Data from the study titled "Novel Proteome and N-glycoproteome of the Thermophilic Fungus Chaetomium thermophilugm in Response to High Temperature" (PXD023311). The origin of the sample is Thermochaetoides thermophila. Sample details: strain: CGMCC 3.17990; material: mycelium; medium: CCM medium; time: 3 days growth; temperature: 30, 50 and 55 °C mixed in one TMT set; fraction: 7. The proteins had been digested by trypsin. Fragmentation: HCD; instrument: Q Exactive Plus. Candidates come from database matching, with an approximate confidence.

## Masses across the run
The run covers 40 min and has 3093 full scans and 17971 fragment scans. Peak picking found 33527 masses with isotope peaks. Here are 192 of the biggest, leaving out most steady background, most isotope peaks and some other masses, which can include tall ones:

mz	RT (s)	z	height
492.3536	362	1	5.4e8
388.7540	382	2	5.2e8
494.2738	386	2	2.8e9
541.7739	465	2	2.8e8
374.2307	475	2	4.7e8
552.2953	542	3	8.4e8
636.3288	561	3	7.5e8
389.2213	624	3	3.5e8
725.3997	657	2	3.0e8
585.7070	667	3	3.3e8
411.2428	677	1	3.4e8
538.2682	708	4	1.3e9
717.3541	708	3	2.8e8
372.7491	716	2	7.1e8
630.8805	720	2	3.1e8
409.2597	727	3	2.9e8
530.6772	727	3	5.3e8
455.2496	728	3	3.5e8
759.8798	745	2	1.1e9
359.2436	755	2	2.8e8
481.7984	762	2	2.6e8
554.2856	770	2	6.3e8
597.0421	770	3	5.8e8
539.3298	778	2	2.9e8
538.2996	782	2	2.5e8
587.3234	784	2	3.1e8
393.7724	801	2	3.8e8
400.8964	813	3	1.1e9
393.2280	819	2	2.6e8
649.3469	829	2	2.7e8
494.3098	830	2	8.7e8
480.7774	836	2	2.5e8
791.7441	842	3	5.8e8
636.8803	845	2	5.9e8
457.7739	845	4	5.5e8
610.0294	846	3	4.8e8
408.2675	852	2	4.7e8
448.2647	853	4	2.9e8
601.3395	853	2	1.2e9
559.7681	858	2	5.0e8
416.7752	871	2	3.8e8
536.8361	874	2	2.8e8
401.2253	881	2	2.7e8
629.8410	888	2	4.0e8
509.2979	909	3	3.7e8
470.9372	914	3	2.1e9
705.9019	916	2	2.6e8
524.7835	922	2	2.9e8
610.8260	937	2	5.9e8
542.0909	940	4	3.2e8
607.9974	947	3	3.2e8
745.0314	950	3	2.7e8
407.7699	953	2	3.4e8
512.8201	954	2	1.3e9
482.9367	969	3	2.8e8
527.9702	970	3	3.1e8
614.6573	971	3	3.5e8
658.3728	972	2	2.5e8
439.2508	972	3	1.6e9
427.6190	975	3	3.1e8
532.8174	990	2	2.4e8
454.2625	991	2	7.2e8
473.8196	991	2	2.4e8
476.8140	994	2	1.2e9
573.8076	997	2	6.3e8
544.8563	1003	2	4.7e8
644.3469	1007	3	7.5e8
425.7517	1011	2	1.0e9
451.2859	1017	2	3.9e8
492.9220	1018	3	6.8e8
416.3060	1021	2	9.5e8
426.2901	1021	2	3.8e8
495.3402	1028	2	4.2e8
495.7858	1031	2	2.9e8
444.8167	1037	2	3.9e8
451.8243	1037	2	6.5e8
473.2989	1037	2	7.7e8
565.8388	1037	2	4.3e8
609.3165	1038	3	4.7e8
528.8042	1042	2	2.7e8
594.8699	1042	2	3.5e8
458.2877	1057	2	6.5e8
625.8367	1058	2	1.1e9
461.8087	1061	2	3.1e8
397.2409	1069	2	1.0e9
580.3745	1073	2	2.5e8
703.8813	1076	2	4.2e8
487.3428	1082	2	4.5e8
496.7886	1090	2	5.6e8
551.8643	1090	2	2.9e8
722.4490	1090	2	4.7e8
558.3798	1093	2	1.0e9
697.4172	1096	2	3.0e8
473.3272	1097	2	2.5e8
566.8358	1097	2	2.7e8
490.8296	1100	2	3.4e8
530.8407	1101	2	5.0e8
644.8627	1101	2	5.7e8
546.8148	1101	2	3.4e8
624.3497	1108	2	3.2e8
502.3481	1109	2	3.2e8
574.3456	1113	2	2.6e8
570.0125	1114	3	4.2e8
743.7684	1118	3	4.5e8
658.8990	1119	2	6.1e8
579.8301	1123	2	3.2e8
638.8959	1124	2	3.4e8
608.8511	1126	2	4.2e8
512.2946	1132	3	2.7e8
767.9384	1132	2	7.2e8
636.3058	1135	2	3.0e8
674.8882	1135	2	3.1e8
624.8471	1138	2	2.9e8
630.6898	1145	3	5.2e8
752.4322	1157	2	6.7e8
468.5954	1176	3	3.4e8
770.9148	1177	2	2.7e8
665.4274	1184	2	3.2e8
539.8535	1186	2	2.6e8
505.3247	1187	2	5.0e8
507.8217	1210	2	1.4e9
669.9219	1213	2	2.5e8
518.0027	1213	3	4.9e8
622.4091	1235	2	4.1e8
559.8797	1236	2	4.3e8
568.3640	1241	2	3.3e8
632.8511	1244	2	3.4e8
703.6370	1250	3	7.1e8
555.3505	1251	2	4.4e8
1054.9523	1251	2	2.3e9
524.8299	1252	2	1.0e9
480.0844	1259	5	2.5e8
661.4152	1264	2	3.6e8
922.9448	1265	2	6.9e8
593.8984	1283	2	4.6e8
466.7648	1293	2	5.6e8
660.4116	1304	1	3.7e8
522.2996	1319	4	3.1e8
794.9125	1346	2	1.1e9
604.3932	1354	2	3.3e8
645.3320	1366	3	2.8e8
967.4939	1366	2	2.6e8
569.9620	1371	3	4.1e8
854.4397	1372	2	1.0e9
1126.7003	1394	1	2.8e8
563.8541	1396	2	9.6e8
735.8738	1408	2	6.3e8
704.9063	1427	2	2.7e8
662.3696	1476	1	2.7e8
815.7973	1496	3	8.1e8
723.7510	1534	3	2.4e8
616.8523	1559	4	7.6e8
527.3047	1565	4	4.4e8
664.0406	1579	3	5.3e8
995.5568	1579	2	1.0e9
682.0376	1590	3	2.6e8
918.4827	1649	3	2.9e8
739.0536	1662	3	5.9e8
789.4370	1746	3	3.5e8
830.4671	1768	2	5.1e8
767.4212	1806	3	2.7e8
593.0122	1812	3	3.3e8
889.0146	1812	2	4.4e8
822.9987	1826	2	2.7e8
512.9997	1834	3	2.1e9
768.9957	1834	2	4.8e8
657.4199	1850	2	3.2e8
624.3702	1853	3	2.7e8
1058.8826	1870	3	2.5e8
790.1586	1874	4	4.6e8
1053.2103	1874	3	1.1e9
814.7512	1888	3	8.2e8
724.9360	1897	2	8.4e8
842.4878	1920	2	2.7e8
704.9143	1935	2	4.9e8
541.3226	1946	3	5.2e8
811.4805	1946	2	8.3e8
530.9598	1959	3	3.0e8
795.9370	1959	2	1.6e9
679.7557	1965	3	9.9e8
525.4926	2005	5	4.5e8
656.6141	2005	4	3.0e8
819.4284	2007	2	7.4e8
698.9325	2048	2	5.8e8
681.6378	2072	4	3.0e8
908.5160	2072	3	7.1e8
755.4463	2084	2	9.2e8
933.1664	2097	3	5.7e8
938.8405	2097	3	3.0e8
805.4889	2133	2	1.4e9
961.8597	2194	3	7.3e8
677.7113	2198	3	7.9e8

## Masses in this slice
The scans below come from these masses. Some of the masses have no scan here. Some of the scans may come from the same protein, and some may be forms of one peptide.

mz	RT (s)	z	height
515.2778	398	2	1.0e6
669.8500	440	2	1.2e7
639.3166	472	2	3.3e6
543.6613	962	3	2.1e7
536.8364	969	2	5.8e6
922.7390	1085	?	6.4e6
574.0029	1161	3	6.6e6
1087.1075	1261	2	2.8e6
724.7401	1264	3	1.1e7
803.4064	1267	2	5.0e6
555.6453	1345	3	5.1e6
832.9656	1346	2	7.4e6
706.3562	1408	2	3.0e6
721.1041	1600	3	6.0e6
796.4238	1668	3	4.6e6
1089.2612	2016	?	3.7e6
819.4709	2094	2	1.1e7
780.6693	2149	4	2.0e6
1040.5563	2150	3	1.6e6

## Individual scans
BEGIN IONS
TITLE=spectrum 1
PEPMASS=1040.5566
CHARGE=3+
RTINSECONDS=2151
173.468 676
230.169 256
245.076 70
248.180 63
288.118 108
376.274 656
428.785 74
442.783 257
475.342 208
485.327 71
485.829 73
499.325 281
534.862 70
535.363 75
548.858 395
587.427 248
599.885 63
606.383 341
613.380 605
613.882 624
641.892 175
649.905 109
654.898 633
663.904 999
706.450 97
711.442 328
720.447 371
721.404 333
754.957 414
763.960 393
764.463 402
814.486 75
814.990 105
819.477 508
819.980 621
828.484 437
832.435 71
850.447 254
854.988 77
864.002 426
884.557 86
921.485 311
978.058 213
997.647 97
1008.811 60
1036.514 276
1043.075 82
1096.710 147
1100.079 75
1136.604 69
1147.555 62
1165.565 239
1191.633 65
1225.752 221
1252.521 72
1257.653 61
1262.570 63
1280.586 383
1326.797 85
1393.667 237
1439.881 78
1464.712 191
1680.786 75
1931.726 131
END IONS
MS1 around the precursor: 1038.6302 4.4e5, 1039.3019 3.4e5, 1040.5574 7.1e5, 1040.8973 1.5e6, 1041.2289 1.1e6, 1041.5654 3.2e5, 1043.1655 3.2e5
Peak assignments: 230.17 (tag ion) | 245.08 (int(DE)) | 288.12 (int(SEA)) | 376.27 (y1) | 442.78 (b4++) | 475.34 (y2) | 499.33 (b5++) | 548.86 (b6++) | 587.43 (b1) | 606.38 (y3) | 613.38 (b7++) | 613.88 (b7++ isotope) | 654.90 (b8-H2O++) | 663.90 (b8++) | 711.44 (b9-H2O++) | 720.45 (b9++) | 721.40 (y4) | 754.96 (b10-H2O++) | 763.96 (b10++) | 764.46 (b10++ isotope) | 819.48 (b11-H2O++) | 819.98 (b11-H2O++ isotope) | 828.48 (b11++) | 832.44 (y5-H2O) | 850.45 (y5) | 854.99 (b12-H2O++) | 864.00 (b12++) | 884.56 (b4) | 921.49 (y6) | 978.06 (b14++) | 997.65 (b5) | 1036.51 (y7) | 1096.71 (b6) | 1100.08 (b16++) | 1147.56 (y8-H2O) | 1165.57 (y8) | 1225.75 (b7) | 1257.65 (b19++) | 1262.57 (y9-H2O) | 1280.59 (y9) | 1326.80 (b8) | 1393.67 (y10) | 1439.88 (b9) | 1464.71 (y11) | 1680.79 (y13)
Putative peptide: (+229.16)-K(+229.16)PAELVETLSEALDEDAEDMVK(+229.16) - very strong, 99%
Protein: PWI domain-containing protein (CTHT_0035420, G0S6S4, Chaetomium thermophilum)

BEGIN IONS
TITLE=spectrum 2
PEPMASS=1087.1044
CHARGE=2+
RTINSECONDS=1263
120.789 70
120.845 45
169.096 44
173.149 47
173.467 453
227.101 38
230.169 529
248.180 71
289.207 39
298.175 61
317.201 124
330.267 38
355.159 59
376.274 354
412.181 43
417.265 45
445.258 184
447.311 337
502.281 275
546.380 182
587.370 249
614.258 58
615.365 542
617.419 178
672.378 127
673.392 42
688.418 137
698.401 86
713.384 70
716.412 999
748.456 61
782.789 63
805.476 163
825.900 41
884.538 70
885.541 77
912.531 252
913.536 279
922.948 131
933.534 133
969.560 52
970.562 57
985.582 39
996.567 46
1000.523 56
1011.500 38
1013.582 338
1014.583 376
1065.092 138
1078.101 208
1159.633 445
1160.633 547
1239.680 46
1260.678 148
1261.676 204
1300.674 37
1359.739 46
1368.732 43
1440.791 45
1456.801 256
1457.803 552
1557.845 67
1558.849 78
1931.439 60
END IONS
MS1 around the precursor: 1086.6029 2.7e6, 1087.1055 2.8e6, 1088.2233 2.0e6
Peak assignments: 227.10 (int(PE)) | 230.17 (tag ion) | 289.21 (a1) | 298.18 (int(TPV)) | 317.20 (b1) | 355.16 (int(PEQ)) | 376.27 (y1) | 412.18 (int(PEQG)) | 417.27 (a2) | 445.26 (b2) | 447.31 (y2) | 502.28 (b3) | 546.38 (y3) | 587.37 (a4) | 614.26 (int(PEQGMA)) | 615.37 (b4) | 617.42 (y4) | 688.42 (a5) | 698.40 (b5-H2O) | 716.41 (b5) | 748.46 (y5) | 805.48 (y6) | 884.54 (a7) | 885.54 (a7 isotope) | 912.53 (b7) | 913.54 (b7 isotope) | 933.53 (y7) | 985.58 (a8) | 1013.58 (b8) | 1014.58 (b8 isotope) | 1078.10 (precursor-NH3++) | 1159.63 (y9) | 1160.63 (y9 isotope) | 1239.68 (b10) | 1260.68 (y10) | 1261.68 (y10 isotope) | 1359.74 (y11) | 1456.80 (y12) | 1457.80 (y12 isotope) | 1557.85 (y13) | 1558.85 (y13 isotope)
Putative peptide: (+229.16)-SQGLTPVTPEQGMAVAK(+229.16) isolated at M+1 - very strong, 99%
Protein: Uncharacterized protein (CTHT_0006440, G0RYE8, Chaetomium thermophilum)

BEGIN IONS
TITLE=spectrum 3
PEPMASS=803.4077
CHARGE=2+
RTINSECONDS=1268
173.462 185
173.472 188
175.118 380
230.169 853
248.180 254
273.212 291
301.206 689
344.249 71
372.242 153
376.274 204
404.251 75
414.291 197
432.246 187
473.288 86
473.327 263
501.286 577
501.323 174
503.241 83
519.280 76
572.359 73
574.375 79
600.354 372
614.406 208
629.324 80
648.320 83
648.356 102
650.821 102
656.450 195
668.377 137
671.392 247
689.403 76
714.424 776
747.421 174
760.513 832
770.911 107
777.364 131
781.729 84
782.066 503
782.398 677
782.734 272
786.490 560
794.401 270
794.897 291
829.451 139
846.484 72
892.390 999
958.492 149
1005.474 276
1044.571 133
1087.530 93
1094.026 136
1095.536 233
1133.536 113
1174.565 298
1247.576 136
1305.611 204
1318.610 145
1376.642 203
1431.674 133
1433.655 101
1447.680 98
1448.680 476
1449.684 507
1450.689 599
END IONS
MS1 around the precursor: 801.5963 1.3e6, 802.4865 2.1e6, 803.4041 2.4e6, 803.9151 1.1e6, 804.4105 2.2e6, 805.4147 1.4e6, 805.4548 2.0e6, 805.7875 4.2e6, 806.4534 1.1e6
Peak assignments: 175.12 (y1) | 230.17 (tag ion) | 273.21 (a1) | 301.21 (b1) | 404.25 (a2) | 432.25 (b2) | 519.28 (b3) | 648.32 (b4) | 714.42 (y6) | 777.36 (b5) | 794.40 (precursor-H2O++) | 794.90 (precursor-NH3++) | 829.45 (y7) | 892.39 (b6) | 958.49 (y8) | 1005.47 (b7) | 1087.53 (y9) | 1133.54 (b8) | 1174.57 (y10) | 1247.58 (b9) | 1305.61 (y11) | 1318.61 (b10)
Putative peptide: (+229.16)-AMSEEDIQNAIR - very strong, 99%
Protein: PWI domain-containing protein (CTHT_0035420, G0S6S4, Chaetomium thermophilum)

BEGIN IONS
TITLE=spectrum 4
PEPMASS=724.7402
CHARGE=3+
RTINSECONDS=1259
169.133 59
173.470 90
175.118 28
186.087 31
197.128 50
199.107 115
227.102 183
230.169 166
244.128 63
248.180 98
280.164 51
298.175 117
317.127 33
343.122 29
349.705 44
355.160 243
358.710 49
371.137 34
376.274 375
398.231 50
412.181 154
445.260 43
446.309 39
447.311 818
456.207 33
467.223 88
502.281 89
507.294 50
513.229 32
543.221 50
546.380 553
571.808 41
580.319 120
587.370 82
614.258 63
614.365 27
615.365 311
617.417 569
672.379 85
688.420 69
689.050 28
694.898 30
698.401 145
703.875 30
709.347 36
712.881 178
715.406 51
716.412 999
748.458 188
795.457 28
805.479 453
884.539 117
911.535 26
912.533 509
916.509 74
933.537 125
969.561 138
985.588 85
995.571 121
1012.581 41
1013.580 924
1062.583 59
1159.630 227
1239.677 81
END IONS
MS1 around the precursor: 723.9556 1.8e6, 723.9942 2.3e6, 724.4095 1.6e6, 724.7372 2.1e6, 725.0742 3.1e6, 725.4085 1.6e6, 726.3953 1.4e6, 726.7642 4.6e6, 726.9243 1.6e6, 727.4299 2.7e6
Peak assignments: 169.13 (int(PV-CO)) | 186.09 (int(QG)) | 197.13 (int(PV)) | 199.11 (int(TP)) | 227.10 (int(PE)) | 230.17 (tag ion) | 280.16 (int(TPV-H2O)) | 298.18 (int(TPV)) | 317.13 (int(QGM)) | 355.16 (int(PEQ)) | 376.27 (y1) | 412.18 (int(PEQG)) | 445.26 (b2) | 447.31 (y2) | 456.21 (int(TPEQ)) | 502.28 (b3) | 543.22 (int(PEQGM)) | 546.38 (y3) | 571.81 (y9-NH3++) | 580.32 (y9++) | 587.37 (a4) | 614.26 (int(PEQGMA)) | 615.37 (b4) | 617.42 (y4) | 688.42 (a5) | 698.40 (b5-H2O) | 716.41 (b5) | 748.46 (y5) | 795.46 (b6-H2O) | 805.48 (y6) | 884.54 (a7) | 912.53 (b7) | 916.51 (y7-NH3) | 933.54 (y7) | 985.59 (a8) | 995.57 (b8-H2O) | 1013.58 (b8) | 1062.58 (y8) | 1159.63 (y9) | 1239.68 (b10)
Putative peptide: (+229.16)-SQGLTPVTPEQGMAVAK(+229.16) - very strong, 99%
Protein: Uncharacterized protein (CTHT_0006440, G0RYE8, Chaetomium thermophilum)

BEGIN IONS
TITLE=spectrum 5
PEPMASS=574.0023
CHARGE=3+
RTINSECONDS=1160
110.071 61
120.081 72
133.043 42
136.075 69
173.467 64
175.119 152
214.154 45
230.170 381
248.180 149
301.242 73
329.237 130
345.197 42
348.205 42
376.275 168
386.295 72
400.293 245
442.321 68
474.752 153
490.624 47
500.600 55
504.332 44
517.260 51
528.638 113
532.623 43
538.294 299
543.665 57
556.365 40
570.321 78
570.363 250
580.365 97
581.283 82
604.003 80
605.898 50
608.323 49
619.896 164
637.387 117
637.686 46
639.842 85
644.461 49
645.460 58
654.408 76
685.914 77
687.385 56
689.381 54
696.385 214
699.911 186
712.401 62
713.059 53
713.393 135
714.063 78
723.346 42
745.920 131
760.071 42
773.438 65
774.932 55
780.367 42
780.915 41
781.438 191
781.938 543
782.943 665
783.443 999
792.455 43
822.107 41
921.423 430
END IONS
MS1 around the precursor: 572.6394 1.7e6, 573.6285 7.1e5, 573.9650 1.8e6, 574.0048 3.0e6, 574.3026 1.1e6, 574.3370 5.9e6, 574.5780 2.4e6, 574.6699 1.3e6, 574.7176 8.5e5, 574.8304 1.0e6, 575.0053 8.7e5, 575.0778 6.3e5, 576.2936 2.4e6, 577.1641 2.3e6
Peak assignments: 120.08 (imm. F) | 133.04 (imm. C(cam)) | 175.12 (y1) | 230.17 (tag ion) | 301.24 (a1) | 329.24 (b1) | 400.29 (b3++) | 442.32 (b2) | 570.36 (b7++) | 581.28 (y4) | 619.90 (b8++) | 639.84 (y9++) | 687.39 (y10-H2O++) | 696.39 (y10++) | 699.91 (b9++) | 773.44 (b10++) | 921.42 (y8)
Putative peptide: (+229.16)-VLK(+229.16)PGGEVC(+57.02)FR - very strong, 99%
Protein: tRNA N(3)-methylcytidine methyltransferase (CTHT_0066740, G0SGL3, Chaetomium thermophilum)

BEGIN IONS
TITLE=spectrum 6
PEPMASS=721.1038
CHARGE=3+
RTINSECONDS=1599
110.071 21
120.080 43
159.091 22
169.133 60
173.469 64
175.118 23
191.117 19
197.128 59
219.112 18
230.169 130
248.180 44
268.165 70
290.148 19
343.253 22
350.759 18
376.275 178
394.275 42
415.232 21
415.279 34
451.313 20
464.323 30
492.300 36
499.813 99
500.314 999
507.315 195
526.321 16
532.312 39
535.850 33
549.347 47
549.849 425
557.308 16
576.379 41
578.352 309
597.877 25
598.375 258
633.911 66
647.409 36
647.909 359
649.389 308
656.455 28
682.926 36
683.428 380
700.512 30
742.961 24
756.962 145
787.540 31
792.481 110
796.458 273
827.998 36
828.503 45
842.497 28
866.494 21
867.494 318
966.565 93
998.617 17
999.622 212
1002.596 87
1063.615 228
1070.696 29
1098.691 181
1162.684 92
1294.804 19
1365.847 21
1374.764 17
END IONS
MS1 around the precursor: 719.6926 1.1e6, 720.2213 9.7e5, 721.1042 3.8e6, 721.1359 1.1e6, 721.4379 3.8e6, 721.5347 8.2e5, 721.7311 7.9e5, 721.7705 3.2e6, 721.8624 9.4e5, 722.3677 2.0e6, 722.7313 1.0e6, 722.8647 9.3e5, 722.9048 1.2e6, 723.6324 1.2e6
Peak assignments: 120.08 (imm. F) | 169.13 (int(VP-CO)) | 191.12 (int(AF-CO)) | 197.13 (int(VP)) | 219.11 (int(AF)) | 230.17 (tag ion) | 268.17 (int(PVA)) | 290.15 (int(AFA)) | 343.25 (b1) | 350.76 (b2++) | 376.28 (y1) | 394.28 (b3++) | 415.23 (int(PVAF)) | 500.31 (b5++) | 507.32 (y2) | 532.31 (y8++) | 549.85 (b6++) | 557.31 (int(PVAFAA)) | 578.35 (y3) | 598.38 (b7++) | 647.91 (b8++) | 649.39 (y4) | 683.43 (b9++) | 700.51 (b2) | 756.96 (b10++) | 787.54 (b3) | 792.48 (b11++) | 796.46 (y5) | 828.00 (b12++) | 828.50 (b12++ isotope) | 867.49 (y6) | 966.57 (y7) | 999.62 (b5) | 1063.62 (y8) | 1070.70 (a6) | 1098.69 (b6) | 1162.68 (y9) | 1294.80 (b8) | 1365.85 (b9) | 1374.76 (y11)
Putative peptide: (+229.16)-LK(+229.16)SPDVPVAFAAMK(+229.16) - very strong, 99%
Protein: Aldehyde dehydrogenase (CTHT_0045070, G0S999, Chaetomium thermophilum)

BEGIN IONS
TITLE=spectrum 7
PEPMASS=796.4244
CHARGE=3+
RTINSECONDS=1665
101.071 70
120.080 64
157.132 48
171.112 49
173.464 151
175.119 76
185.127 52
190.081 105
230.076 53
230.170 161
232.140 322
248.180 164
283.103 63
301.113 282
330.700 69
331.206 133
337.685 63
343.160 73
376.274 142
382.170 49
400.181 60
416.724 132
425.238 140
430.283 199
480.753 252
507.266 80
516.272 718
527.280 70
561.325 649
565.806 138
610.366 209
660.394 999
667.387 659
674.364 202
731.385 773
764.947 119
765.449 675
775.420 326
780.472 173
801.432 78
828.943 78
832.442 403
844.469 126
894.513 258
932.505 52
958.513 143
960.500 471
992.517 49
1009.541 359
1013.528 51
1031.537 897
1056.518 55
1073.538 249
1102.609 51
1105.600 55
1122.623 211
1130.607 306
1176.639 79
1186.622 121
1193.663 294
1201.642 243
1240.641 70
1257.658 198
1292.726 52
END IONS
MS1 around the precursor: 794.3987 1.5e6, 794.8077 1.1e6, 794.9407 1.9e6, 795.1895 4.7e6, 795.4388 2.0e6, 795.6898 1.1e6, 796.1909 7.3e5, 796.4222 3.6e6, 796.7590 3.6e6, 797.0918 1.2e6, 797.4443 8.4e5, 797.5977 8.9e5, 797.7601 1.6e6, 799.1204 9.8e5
Peak assignments: 101.07 (imm. Q) | 157.13 (int(AL-CO)) | 171.11 (int(AV)) | 175.12 (y1) | 185.13 (int(AL)) | 230.08 (int(DN)) | 230.17 (tag ion) | 232.14 (y2) | 301.11 (int(N(+0.98)GQ)) | 331.21 (y3) | 337.69 (y6++) | 343.16 (int(LDN)) | 400.18 (int(VN(+0.98)GQ)) | 430.28 (b2) | 561.33 (b3) | 610.37 (y6-CH4SO) | 660.39 (b4) | 667.39 (y7-CH4SO) | 674.36 (y6) | 731.39 (y7) | 775.42 (b5) | 780.47 (y8-CH4SO) | 832.44 (b6) | 844.47 (y8) | 894.51 (y9-CH4SO) | 932.51 (a7) | 958.51 (y9) | 960.50 (b7) | 1009.54 (y10-CH4SO) | 1013.53 (b8-H2O) | 1031.54 (b8) | 1056.52 (y10-NH3) | 1073.54 (y10) | 1102.61 (a9) | 1122.62 (y11-CH4SO) | 1130.61 (b9) | 1186.62 (y11) | 1193.66 (y12-CH4SO) | 1201.64 (b10) | 1240.64 (y12-NH3) | 1257.66 (y12) | 1292.73 (y13-CH4SO)
Putative peptide: (+229.16)-TVMVN(+0.98)GQAVALDNLGPM(+15.99)VVGR - very strong, 99%
Protein: Uncharacterized protein (CTHT_0007020, G0RYK5, Chaetomium thermophilum)

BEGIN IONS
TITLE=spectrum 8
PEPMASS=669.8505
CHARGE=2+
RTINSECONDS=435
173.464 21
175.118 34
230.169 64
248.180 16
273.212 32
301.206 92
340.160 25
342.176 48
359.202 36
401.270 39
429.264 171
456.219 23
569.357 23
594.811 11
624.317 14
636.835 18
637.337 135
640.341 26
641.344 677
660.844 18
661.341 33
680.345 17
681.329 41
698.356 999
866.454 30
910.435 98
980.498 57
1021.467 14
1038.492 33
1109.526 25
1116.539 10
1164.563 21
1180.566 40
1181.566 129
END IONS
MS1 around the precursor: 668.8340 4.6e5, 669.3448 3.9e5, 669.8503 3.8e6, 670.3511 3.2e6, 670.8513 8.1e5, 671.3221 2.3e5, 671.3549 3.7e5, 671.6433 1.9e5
Peak assignments: 175.12 (y1) | 230.17 (tag ion) | 273.21 (a1) | 301.21 (b1) | 340.16 (int(PQN)) | 342.18 (y3-NH3) | 359.20 (y3) | 401.27 (a2) | 429.26 (b2) | 456.22 (y4-NH3) | 624.32 (b4-NH3) | 641.34 (b4) | 660.84 (precursor-H2O++) | 661.34 (precursor-NH3++) | 680.35 (y6-H2O) | 681.33 (y6-NH3) | 698.36 (y6) | 866.45 (b6) | 910.44 (y8) | 980.50 (b7) | 1021.47 (y9-NH3) | 1038.49 (y9)
Putative peptide: (+229.16)-AQPDPQNPSR - very strong, 99%
Protein: GPN-loop GTPase (CTHT_0035930, G0S728, Chaetomium thermophilum)

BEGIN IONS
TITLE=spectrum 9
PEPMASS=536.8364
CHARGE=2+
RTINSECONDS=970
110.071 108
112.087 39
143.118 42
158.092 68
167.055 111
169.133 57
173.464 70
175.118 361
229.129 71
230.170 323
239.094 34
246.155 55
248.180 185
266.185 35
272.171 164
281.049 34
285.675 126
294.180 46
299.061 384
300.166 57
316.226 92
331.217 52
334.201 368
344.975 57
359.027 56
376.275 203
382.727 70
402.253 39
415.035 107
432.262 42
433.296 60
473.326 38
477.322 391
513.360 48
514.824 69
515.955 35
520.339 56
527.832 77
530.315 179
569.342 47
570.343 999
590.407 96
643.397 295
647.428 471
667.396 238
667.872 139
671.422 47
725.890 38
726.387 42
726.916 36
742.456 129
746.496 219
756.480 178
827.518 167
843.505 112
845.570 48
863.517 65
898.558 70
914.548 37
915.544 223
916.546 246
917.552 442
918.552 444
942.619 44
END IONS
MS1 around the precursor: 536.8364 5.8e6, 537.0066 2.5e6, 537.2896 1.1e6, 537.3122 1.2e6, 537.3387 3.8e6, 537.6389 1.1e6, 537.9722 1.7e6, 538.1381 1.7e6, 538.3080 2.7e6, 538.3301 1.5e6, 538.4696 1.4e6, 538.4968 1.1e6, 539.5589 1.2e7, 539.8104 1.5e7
Peak assignments: 112.09 (imm. R-NH3) | 158.09 (y1-NH3) | 175.12 (y1) | 229.13 (y2-NH3) | 230.17 (tag ion) | 246.16 (y2) | 300.17 (y3-NH3) | 331.22 (b1) | 402.25 (b2) | 527.83 (precursor-H2O++) | 530.32 (b3) | 643.40 (b4) | 671.42 (y6) | 742.46 (y7) | 756.48 (b5) | 827.52 (b6) | 898.56 (b7)
Putative peptide: (+229.16)-TAQLLAAR - very strong, 99%
Protein: AAA+ ATPase domain-containing protein (CTHT_0004010, G0RZS4, Chaetomium thermophilum)

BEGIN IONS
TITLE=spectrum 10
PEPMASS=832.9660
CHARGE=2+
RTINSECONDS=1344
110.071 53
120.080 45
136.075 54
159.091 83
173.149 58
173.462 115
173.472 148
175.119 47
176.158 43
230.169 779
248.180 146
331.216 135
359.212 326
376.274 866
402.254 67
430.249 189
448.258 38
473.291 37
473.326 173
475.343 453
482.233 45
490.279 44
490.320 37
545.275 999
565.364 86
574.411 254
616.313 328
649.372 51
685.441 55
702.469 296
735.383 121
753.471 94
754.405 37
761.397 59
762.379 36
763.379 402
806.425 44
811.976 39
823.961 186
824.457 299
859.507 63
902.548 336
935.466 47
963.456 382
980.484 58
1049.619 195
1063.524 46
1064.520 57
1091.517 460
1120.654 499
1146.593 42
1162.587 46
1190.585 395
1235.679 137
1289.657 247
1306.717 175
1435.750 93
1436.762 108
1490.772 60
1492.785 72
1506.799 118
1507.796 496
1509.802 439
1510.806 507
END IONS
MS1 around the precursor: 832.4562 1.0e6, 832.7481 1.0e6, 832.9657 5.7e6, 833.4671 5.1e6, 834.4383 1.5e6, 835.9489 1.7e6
Peak assignments: 120.08 (imm. F) | 230.17 (tag ion) | 331.22 (a1) | 359.21 (b1) | 376.27 (y1) | 402.25 (a2) | 430.25 (b2) | 475.34 (y2) | 545.28 (b3) | 574.41 (y3) | 616.31 (b4) | 685.44 (y4-NH3) | 702.47 (y4) | 735.38 (a5) | 763.38 (b5) | 823.96 (precursor-H2O++) | 824.46 (precursor-NH3++) | 902.55 (y6) | 935.47 (a7) | 963.46 (b7) | 1049.62 (y7) | 1063.52 (a8) | 1064.52 (a8 isotope) | 1091.52 (b8) | 1120.65 (y8) | 1162.59 (a9) | 1190.59 (b9) | 1235.68 (y9) | 1289.66 (b10) | 1306.72 (y10)
Putative peptide: (+229.16)-EADAFAEQVVK(+229.16) - very strong, 99%
Protein: Sorting nexin-4 (CTHT_0073420, G0SHU6, Chaetomium thermophilum)

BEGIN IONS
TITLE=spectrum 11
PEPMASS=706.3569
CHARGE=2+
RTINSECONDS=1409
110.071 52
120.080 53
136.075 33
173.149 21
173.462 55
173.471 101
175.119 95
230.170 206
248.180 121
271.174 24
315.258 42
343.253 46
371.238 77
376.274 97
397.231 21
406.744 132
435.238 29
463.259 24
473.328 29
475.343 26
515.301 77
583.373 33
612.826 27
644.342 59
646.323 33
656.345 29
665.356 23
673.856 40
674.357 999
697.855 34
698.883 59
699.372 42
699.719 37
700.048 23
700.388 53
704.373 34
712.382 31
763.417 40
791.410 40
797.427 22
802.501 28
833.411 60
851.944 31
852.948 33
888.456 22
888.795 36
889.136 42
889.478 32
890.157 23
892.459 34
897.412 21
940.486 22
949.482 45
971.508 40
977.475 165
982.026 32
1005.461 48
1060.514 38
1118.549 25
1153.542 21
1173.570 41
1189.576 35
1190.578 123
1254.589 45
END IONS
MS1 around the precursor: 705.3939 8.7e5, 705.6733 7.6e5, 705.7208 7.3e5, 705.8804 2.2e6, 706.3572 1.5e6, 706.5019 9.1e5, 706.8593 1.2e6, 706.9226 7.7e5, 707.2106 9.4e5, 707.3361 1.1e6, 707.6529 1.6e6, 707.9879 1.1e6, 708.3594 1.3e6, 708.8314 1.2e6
Peak assignments: 120.08 (imm. F) | 175.12 (y1) | 230.17 (tag ion) | 271.17 (y2-NH3) | 315.26 (a1) | 343.25 (b1) | 371.24 (y3-CH4SO) | 435.24 (y3) | 515.30 (b3) | 644.34 (b4) | 674.36 (precursor-CH4SO++) | 704.37 (y6-CH4SO) | 763.42 (a5) | 791.41 (b5) | 833.41 (y7-CH4SO) | 897.41 (y7) | 949.48 (a7) | 977.48 (b7) | 1005.46 (y9-CH4SO) | 1060.51 (b8-CH4SO)
Putative peptide: (+229.16)-LGDEFADM(+15.99)IR - very strong, 99%
Protein: Aromatic-L-amino-acid decarboxylase-like protein (CTHT_0032830, G0S5G0, Chaetomium thermophilum)

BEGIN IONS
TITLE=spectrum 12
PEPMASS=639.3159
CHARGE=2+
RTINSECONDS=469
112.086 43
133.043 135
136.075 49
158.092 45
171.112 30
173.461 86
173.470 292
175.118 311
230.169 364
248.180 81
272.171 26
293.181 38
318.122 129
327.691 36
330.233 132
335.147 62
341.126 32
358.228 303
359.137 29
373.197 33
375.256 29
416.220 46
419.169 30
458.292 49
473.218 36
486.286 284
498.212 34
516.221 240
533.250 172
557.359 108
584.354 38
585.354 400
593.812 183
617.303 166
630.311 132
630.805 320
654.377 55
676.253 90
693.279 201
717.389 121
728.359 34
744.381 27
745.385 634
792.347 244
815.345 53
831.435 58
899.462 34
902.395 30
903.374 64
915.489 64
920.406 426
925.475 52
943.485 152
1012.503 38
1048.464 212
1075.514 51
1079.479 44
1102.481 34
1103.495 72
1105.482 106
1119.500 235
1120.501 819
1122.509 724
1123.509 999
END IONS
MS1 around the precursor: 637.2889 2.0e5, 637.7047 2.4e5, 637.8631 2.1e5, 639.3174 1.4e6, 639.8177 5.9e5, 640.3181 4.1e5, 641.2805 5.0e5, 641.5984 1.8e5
Peak assignments: 112.09 (imm. R-NH3) | 133.04 (imm. C(cam)) | 158.09 (y1-NH3) | 175.12 (y1) | 230.17 (tag ion) | 318.12 (y2-NH3) | 330.23 (a1) | 335.15 (y2) | 341.13 (int(C(+57.02)PT-H2O)) | 358.23 (b1) | 359.14 (int(C(+57.02)PT)) | 419.17 (y3-NH3) | 458.29 (a2) | 486.29 (b2) | 516.22 (y4-NH3) | 533.25 (y4) | 557.36 (a3) | 585.35 (b3) | 630.31 (precursor-H2O++) | 630.81 (precursor-NH3++) | 676.25 (y5-NH3) | 693.28 (y5) | 717.39 (a4) | 728.36 (b4-NH3) | 745.39 (b4) | 792.35 (y6) | 902.40 (y7-H2O) | 903.37 (y7-NH3) | 915.49 (a6) | 920.41 (y7) | 925.48 (b6-H2O) | 943.49 (b6)
Putative peptide: (+229.16)-QQVC(+57.02)PTC(+57.02)R - very strong, 99%
Protein: RING-type E3 ubiquitin transferase (CTHT_0068020, G0SGY6, Chaetomium thermophilum)

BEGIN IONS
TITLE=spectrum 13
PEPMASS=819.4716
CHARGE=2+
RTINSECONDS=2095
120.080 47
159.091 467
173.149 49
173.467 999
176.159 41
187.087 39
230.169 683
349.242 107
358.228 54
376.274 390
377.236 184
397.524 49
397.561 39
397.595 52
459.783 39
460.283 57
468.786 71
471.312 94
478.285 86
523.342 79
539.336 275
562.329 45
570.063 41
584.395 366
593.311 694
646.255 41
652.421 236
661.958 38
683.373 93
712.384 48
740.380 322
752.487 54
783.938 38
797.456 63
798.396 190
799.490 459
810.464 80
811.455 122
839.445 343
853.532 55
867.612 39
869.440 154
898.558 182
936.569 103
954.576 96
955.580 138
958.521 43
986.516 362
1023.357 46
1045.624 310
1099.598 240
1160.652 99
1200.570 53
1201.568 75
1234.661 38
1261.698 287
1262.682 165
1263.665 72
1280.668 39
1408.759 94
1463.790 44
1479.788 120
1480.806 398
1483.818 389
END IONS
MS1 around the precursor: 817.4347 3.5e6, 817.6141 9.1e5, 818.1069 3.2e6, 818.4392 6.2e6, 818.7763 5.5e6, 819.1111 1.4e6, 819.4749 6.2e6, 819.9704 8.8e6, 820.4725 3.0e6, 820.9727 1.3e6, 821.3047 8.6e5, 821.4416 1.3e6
Peak assignments: 120.08 (imm. F) | 230.17 (tag ion) | 349.24 (a1) | 376.27 (y1) | 377.24 (b1) | 478.29 (b2) | 539.34 (y2) | 593.31 (b3) | 652.42 (y3) | 712.38 (a4) | 740.38 (b4) | 799.49 (y4) | 810.46 (precursor-H2O++) | 811.46 (a5) | 839.45 (b5) | 898.56 (y5) | 958.52 (a6) | 986.52 (b6) | 1045.62 (y6) | 1099.60 (b7) | 1160.65 (y7) | 1261.70 (y8)
Putative peptide: (+229.16)-FTDFVFLYK(+229.16) - very strong, 99%
Protein: Sorting nexin-4 (CTHT_0073420, G0SHU6, Chaetomium thermophilum)

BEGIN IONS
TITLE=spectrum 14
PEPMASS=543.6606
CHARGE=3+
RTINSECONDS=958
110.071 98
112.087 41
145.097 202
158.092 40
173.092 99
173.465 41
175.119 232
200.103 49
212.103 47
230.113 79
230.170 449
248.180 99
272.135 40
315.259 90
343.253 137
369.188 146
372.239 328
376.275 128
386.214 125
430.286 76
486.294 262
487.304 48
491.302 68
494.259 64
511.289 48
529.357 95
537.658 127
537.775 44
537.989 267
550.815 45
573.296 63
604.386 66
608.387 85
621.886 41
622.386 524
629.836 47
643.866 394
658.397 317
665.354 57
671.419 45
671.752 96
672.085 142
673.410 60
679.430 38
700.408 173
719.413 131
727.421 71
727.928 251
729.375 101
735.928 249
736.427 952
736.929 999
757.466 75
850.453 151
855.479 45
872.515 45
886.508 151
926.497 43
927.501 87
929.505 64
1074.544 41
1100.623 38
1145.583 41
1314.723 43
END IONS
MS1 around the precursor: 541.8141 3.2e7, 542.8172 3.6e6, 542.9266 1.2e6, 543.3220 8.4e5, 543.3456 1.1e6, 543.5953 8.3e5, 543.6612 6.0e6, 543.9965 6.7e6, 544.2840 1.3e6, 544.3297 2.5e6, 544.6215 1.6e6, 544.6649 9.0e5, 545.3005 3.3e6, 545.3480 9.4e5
Peak assignments: 112.09 (imm. R-NH3) | 158.09 (y1-NH3) | 175.12 (y1) | 212.10 (int(PN)) | 230.17 (tag ion) | 272.14 (y2-NH3) | 315.26 (a1) | 343.25 (b1) | 369.19 (y3-NH3) | 372.24 (y4++) | 386.21 (y3) | 430.29 (b2) | 486.29 (y6++) | 487.30 (int(EK(+229.16))) | 529.36 (b3) | 537.66 (precursor-H2O+++) | 537.99 (precursor-NH3+++) | 550.82 (y7++) | 622.39 (b7++) | 643.87 (y9++) | 658.40 (b4) | 719.41 (b9-NH3++) | 727.93 (b9++) | 757.47 (b5) | 855.48 (y5-NH3) | 872.52 (y5) | 886.51 (b6) | 1100.62 (y7)
Putative peptide: (+229.16)-ISVEVEK(+229.16)PNR - very strong, 99%
Protein: Carbohydrate kinase PfkB domain-containing protein (CTHT_0065770, G0SGB9, Chaetomium thermophilum)

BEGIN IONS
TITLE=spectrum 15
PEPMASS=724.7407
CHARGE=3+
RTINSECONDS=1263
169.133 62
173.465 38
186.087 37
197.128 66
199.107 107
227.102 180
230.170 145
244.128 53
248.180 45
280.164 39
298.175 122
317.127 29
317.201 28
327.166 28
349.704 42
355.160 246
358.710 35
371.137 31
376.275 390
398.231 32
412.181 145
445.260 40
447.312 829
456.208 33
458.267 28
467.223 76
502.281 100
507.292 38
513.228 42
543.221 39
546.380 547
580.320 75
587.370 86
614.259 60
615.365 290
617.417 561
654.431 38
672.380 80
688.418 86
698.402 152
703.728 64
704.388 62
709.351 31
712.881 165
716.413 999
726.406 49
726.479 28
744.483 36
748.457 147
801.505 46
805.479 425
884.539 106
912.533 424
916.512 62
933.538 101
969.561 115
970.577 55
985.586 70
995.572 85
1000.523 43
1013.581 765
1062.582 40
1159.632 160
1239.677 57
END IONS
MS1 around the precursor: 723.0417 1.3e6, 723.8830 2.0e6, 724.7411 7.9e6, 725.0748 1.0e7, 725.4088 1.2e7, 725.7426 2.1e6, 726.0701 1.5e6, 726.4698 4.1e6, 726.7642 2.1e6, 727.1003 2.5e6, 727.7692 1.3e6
Same precursor as scan 4 and at about the same time. The peaks in common include that scan's y3, y4, y5, y6, y7, y8, y9 and y9++.
Peak assignments: 169.13 (int(PV-CO)) | 186.09 (int(QG)) | 197.13 (int(PV)) | 199.11 (int(TP)) | 227.10 (int(PE)) | 230.17 (tag ion) | 280.16 (int(TPV-H2O)) | 298.18 (int(TPV)) | 317.13 (int(QGM)) | 317.20 (b1) | 355.16 (int(PEQ)) | 376.28 (y1) | 412.18 (int(PEQG)) | 445.26 (b2) | 447.31 (y2) | 456.21 (int(TPEQ)) | 502.28 (b3) | 543.22 (int(PEQGM)) | 546.38 (y3) | 580.32 (y9++) | 587.37 (a4) | 614.26 (int(PEQGMA)) | 615.37 (b4) | 617.42 (y4) | 688.42 (a5) | 698.40 (b5-H2O) | 716.41 (b5) | 748.46 (y5) | 805.48 (y6) | 884.54 (a7) | 912.53 (b7) | 916.51 (y7-NH3) | 933.54 (y7) | 985.59 (a8) | 995.57 (b8-H2O) | 1013.58 (b8) | 1062.58 (y8) | 1159.63 (y9) | 1239.68 (b10)
Putative peptide: (+229.16)-SQGLTPVTPEQGMAVAK(+229.16) - very strong, 99%
Protein: Uncharacterized protein (CTHT_0006440, G0RYE8, Chaetomium thermophilum)

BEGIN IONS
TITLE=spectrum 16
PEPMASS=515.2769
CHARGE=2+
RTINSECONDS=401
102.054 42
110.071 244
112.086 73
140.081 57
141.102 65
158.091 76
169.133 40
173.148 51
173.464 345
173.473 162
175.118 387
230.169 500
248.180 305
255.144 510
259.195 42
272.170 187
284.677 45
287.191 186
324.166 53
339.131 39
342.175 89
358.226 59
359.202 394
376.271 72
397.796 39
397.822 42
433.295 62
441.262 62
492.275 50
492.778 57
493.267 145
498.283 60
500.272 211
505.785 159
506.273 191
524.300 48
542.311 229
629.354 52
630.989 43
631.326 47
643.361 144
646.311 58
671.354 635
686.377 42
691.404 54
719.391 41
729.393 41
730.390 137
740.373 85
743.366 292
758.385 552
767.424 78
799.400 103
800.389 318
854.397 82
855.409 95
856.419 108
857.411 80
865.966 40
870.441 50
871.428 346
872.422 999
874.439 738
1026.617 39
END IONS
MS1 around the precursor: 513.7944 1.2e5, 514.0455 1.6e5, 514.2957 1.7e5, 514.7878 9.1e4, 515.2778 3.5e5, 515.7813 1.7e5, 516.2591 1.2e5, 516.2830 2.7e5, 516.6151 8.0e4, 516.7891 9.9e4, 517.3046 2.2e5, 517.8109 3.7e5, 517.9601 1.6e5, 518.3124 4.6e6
Peak assignments: 102.05 (imm. E) | 112.09 (imm. R-NH3) | 158.09 (y1-NH3) | 175.12 (y1) | 230.17 (tag ion) | 255.14 (y2-NH3) | 259.20 (a1) | 272.17 (y2) | 287.19 (b1) | 342.18 (y3-NH3) | 359.20 (y3) | 441.26 (b3) | 506.27 (precursor-H2O++) | 524.30 (b4-H2O) | 542.31 (b4) | 643.36 (a5) | 646.31 (y6) | 671.35 (b5) | 730.39 (a6) | 740.37 (b6-H2O) | 743.37 (y7) | 758.39 (b6)
Putative peptide: (+229.16)-GPGTESPR - strong, 90%

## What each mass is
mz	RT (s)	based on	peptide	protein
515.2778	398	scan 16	(+229.16)-GPGTESPR	-
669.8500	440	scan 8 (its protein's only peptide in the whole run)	(+229.16)-AQPDPQNPSR	GPN-loop GTPase (G0S728) (rests on one peptide)
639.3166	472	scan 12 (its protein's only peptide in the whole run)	(+229.16)-QQVC(+57.02)PTC(+57.02)R	RING-type E3 ubiquitin transferase (G0SGY6) (rests on one peptide)
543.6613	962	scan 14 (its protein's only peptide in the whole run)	(+229.16)-ISVEVEK(+229.16)PNR	Carbohydrate kinase PfkB domain-containing protein (G0SGB9) (rests on one peptide)
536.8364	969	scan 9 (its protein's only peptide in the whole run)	(+229.16)-TAQLLAAR	AAA+ ATPase domain-containing protein (G0RZS4) (rests on one peptide)
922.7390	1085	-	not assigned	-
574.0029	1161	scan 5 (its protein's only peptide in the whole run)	(+229.16)-VLK(+229.16)PGGEVC(+57.02)FR	tRNA N(3)-methylcytidine methyltransferase (G0SGL3) (rests on one peptide)
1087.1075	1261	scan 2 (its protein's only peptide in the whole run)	(+229.16)-SQGLTPVTPEQGMAVAK(+229.16) isolated at M+1	Uncharacterized protein (G0RYE8) (rests on one peptide)
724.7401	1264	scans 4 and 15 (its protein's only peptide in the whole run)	(+229.16)-SQGLTPVTPEQGMAVAK(+229.16)	Uncharacterized protein (G0RYE8) (rests on one peptide)
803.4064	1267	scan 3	(+229.16)-AMSEEDIQNAIR	PWI domain-containing protein (G0S6S4)
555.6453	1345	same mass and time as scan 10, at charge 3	(+229.16)-EADAFAEQVVK(+229.16)	Sorting nexin-4 (G0SHU6)
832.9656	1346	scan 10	(+229.16)-EADAFAEQVVK(+229.16)	Sorting nexin-4 (G0SHU6)
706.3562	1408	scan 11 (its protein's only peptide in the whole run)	(+229.16)-LGDEFADM(+15.99)IR	Aromatic-L-amino-acid decarboxylase-like protein (G0S5G0) (rests on one peptide)
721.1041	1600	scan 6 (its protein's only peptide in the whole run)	(+229.16)-LK(+229.16)SPDVPVAFAAMK(+229.16)	Aldehyde dehydrogenase (G0S999) (rests on one peptide)
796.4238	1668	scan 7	(+229.16)-TVMVN(+0.98)GQAVALDNLGPM(+15.99)VVGR	Uncharacterized protein (G0RYK5)
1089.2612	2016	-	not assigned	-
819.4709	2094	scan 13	(+229.16)-FTDFVFLYK(+229.16)	Sorting nexin-4 (G0SHU6)
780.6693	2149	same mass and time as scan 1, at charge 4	(+229.16)-K(+229.16)PAELVETLSEALDEDAEDMVK(+229.16)	PWI domain-containing protein (G0S6S4)
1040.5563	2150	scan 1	(+229.16)-K(+229.16)PAELVETLSEALDEDAEDMVK(+229.16)	PWI domain-containing protein (G0S6S4)

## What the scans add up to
- Scans 1 and 3: 2 peptides of PWI domain-containing protein (CTHT_0035420, G0S6S4, Chaetomium thermophilum). These scans cover residues 630-641 and 705-726 of its 745 residues.
- Scans 10 and 13: 2 peptides of Sorting nexin-4 (CTHT_0073420, G0SHU6, Chaetomium thermophilum). These scans cover residues 105-113 and 423-433 of its 487 residues.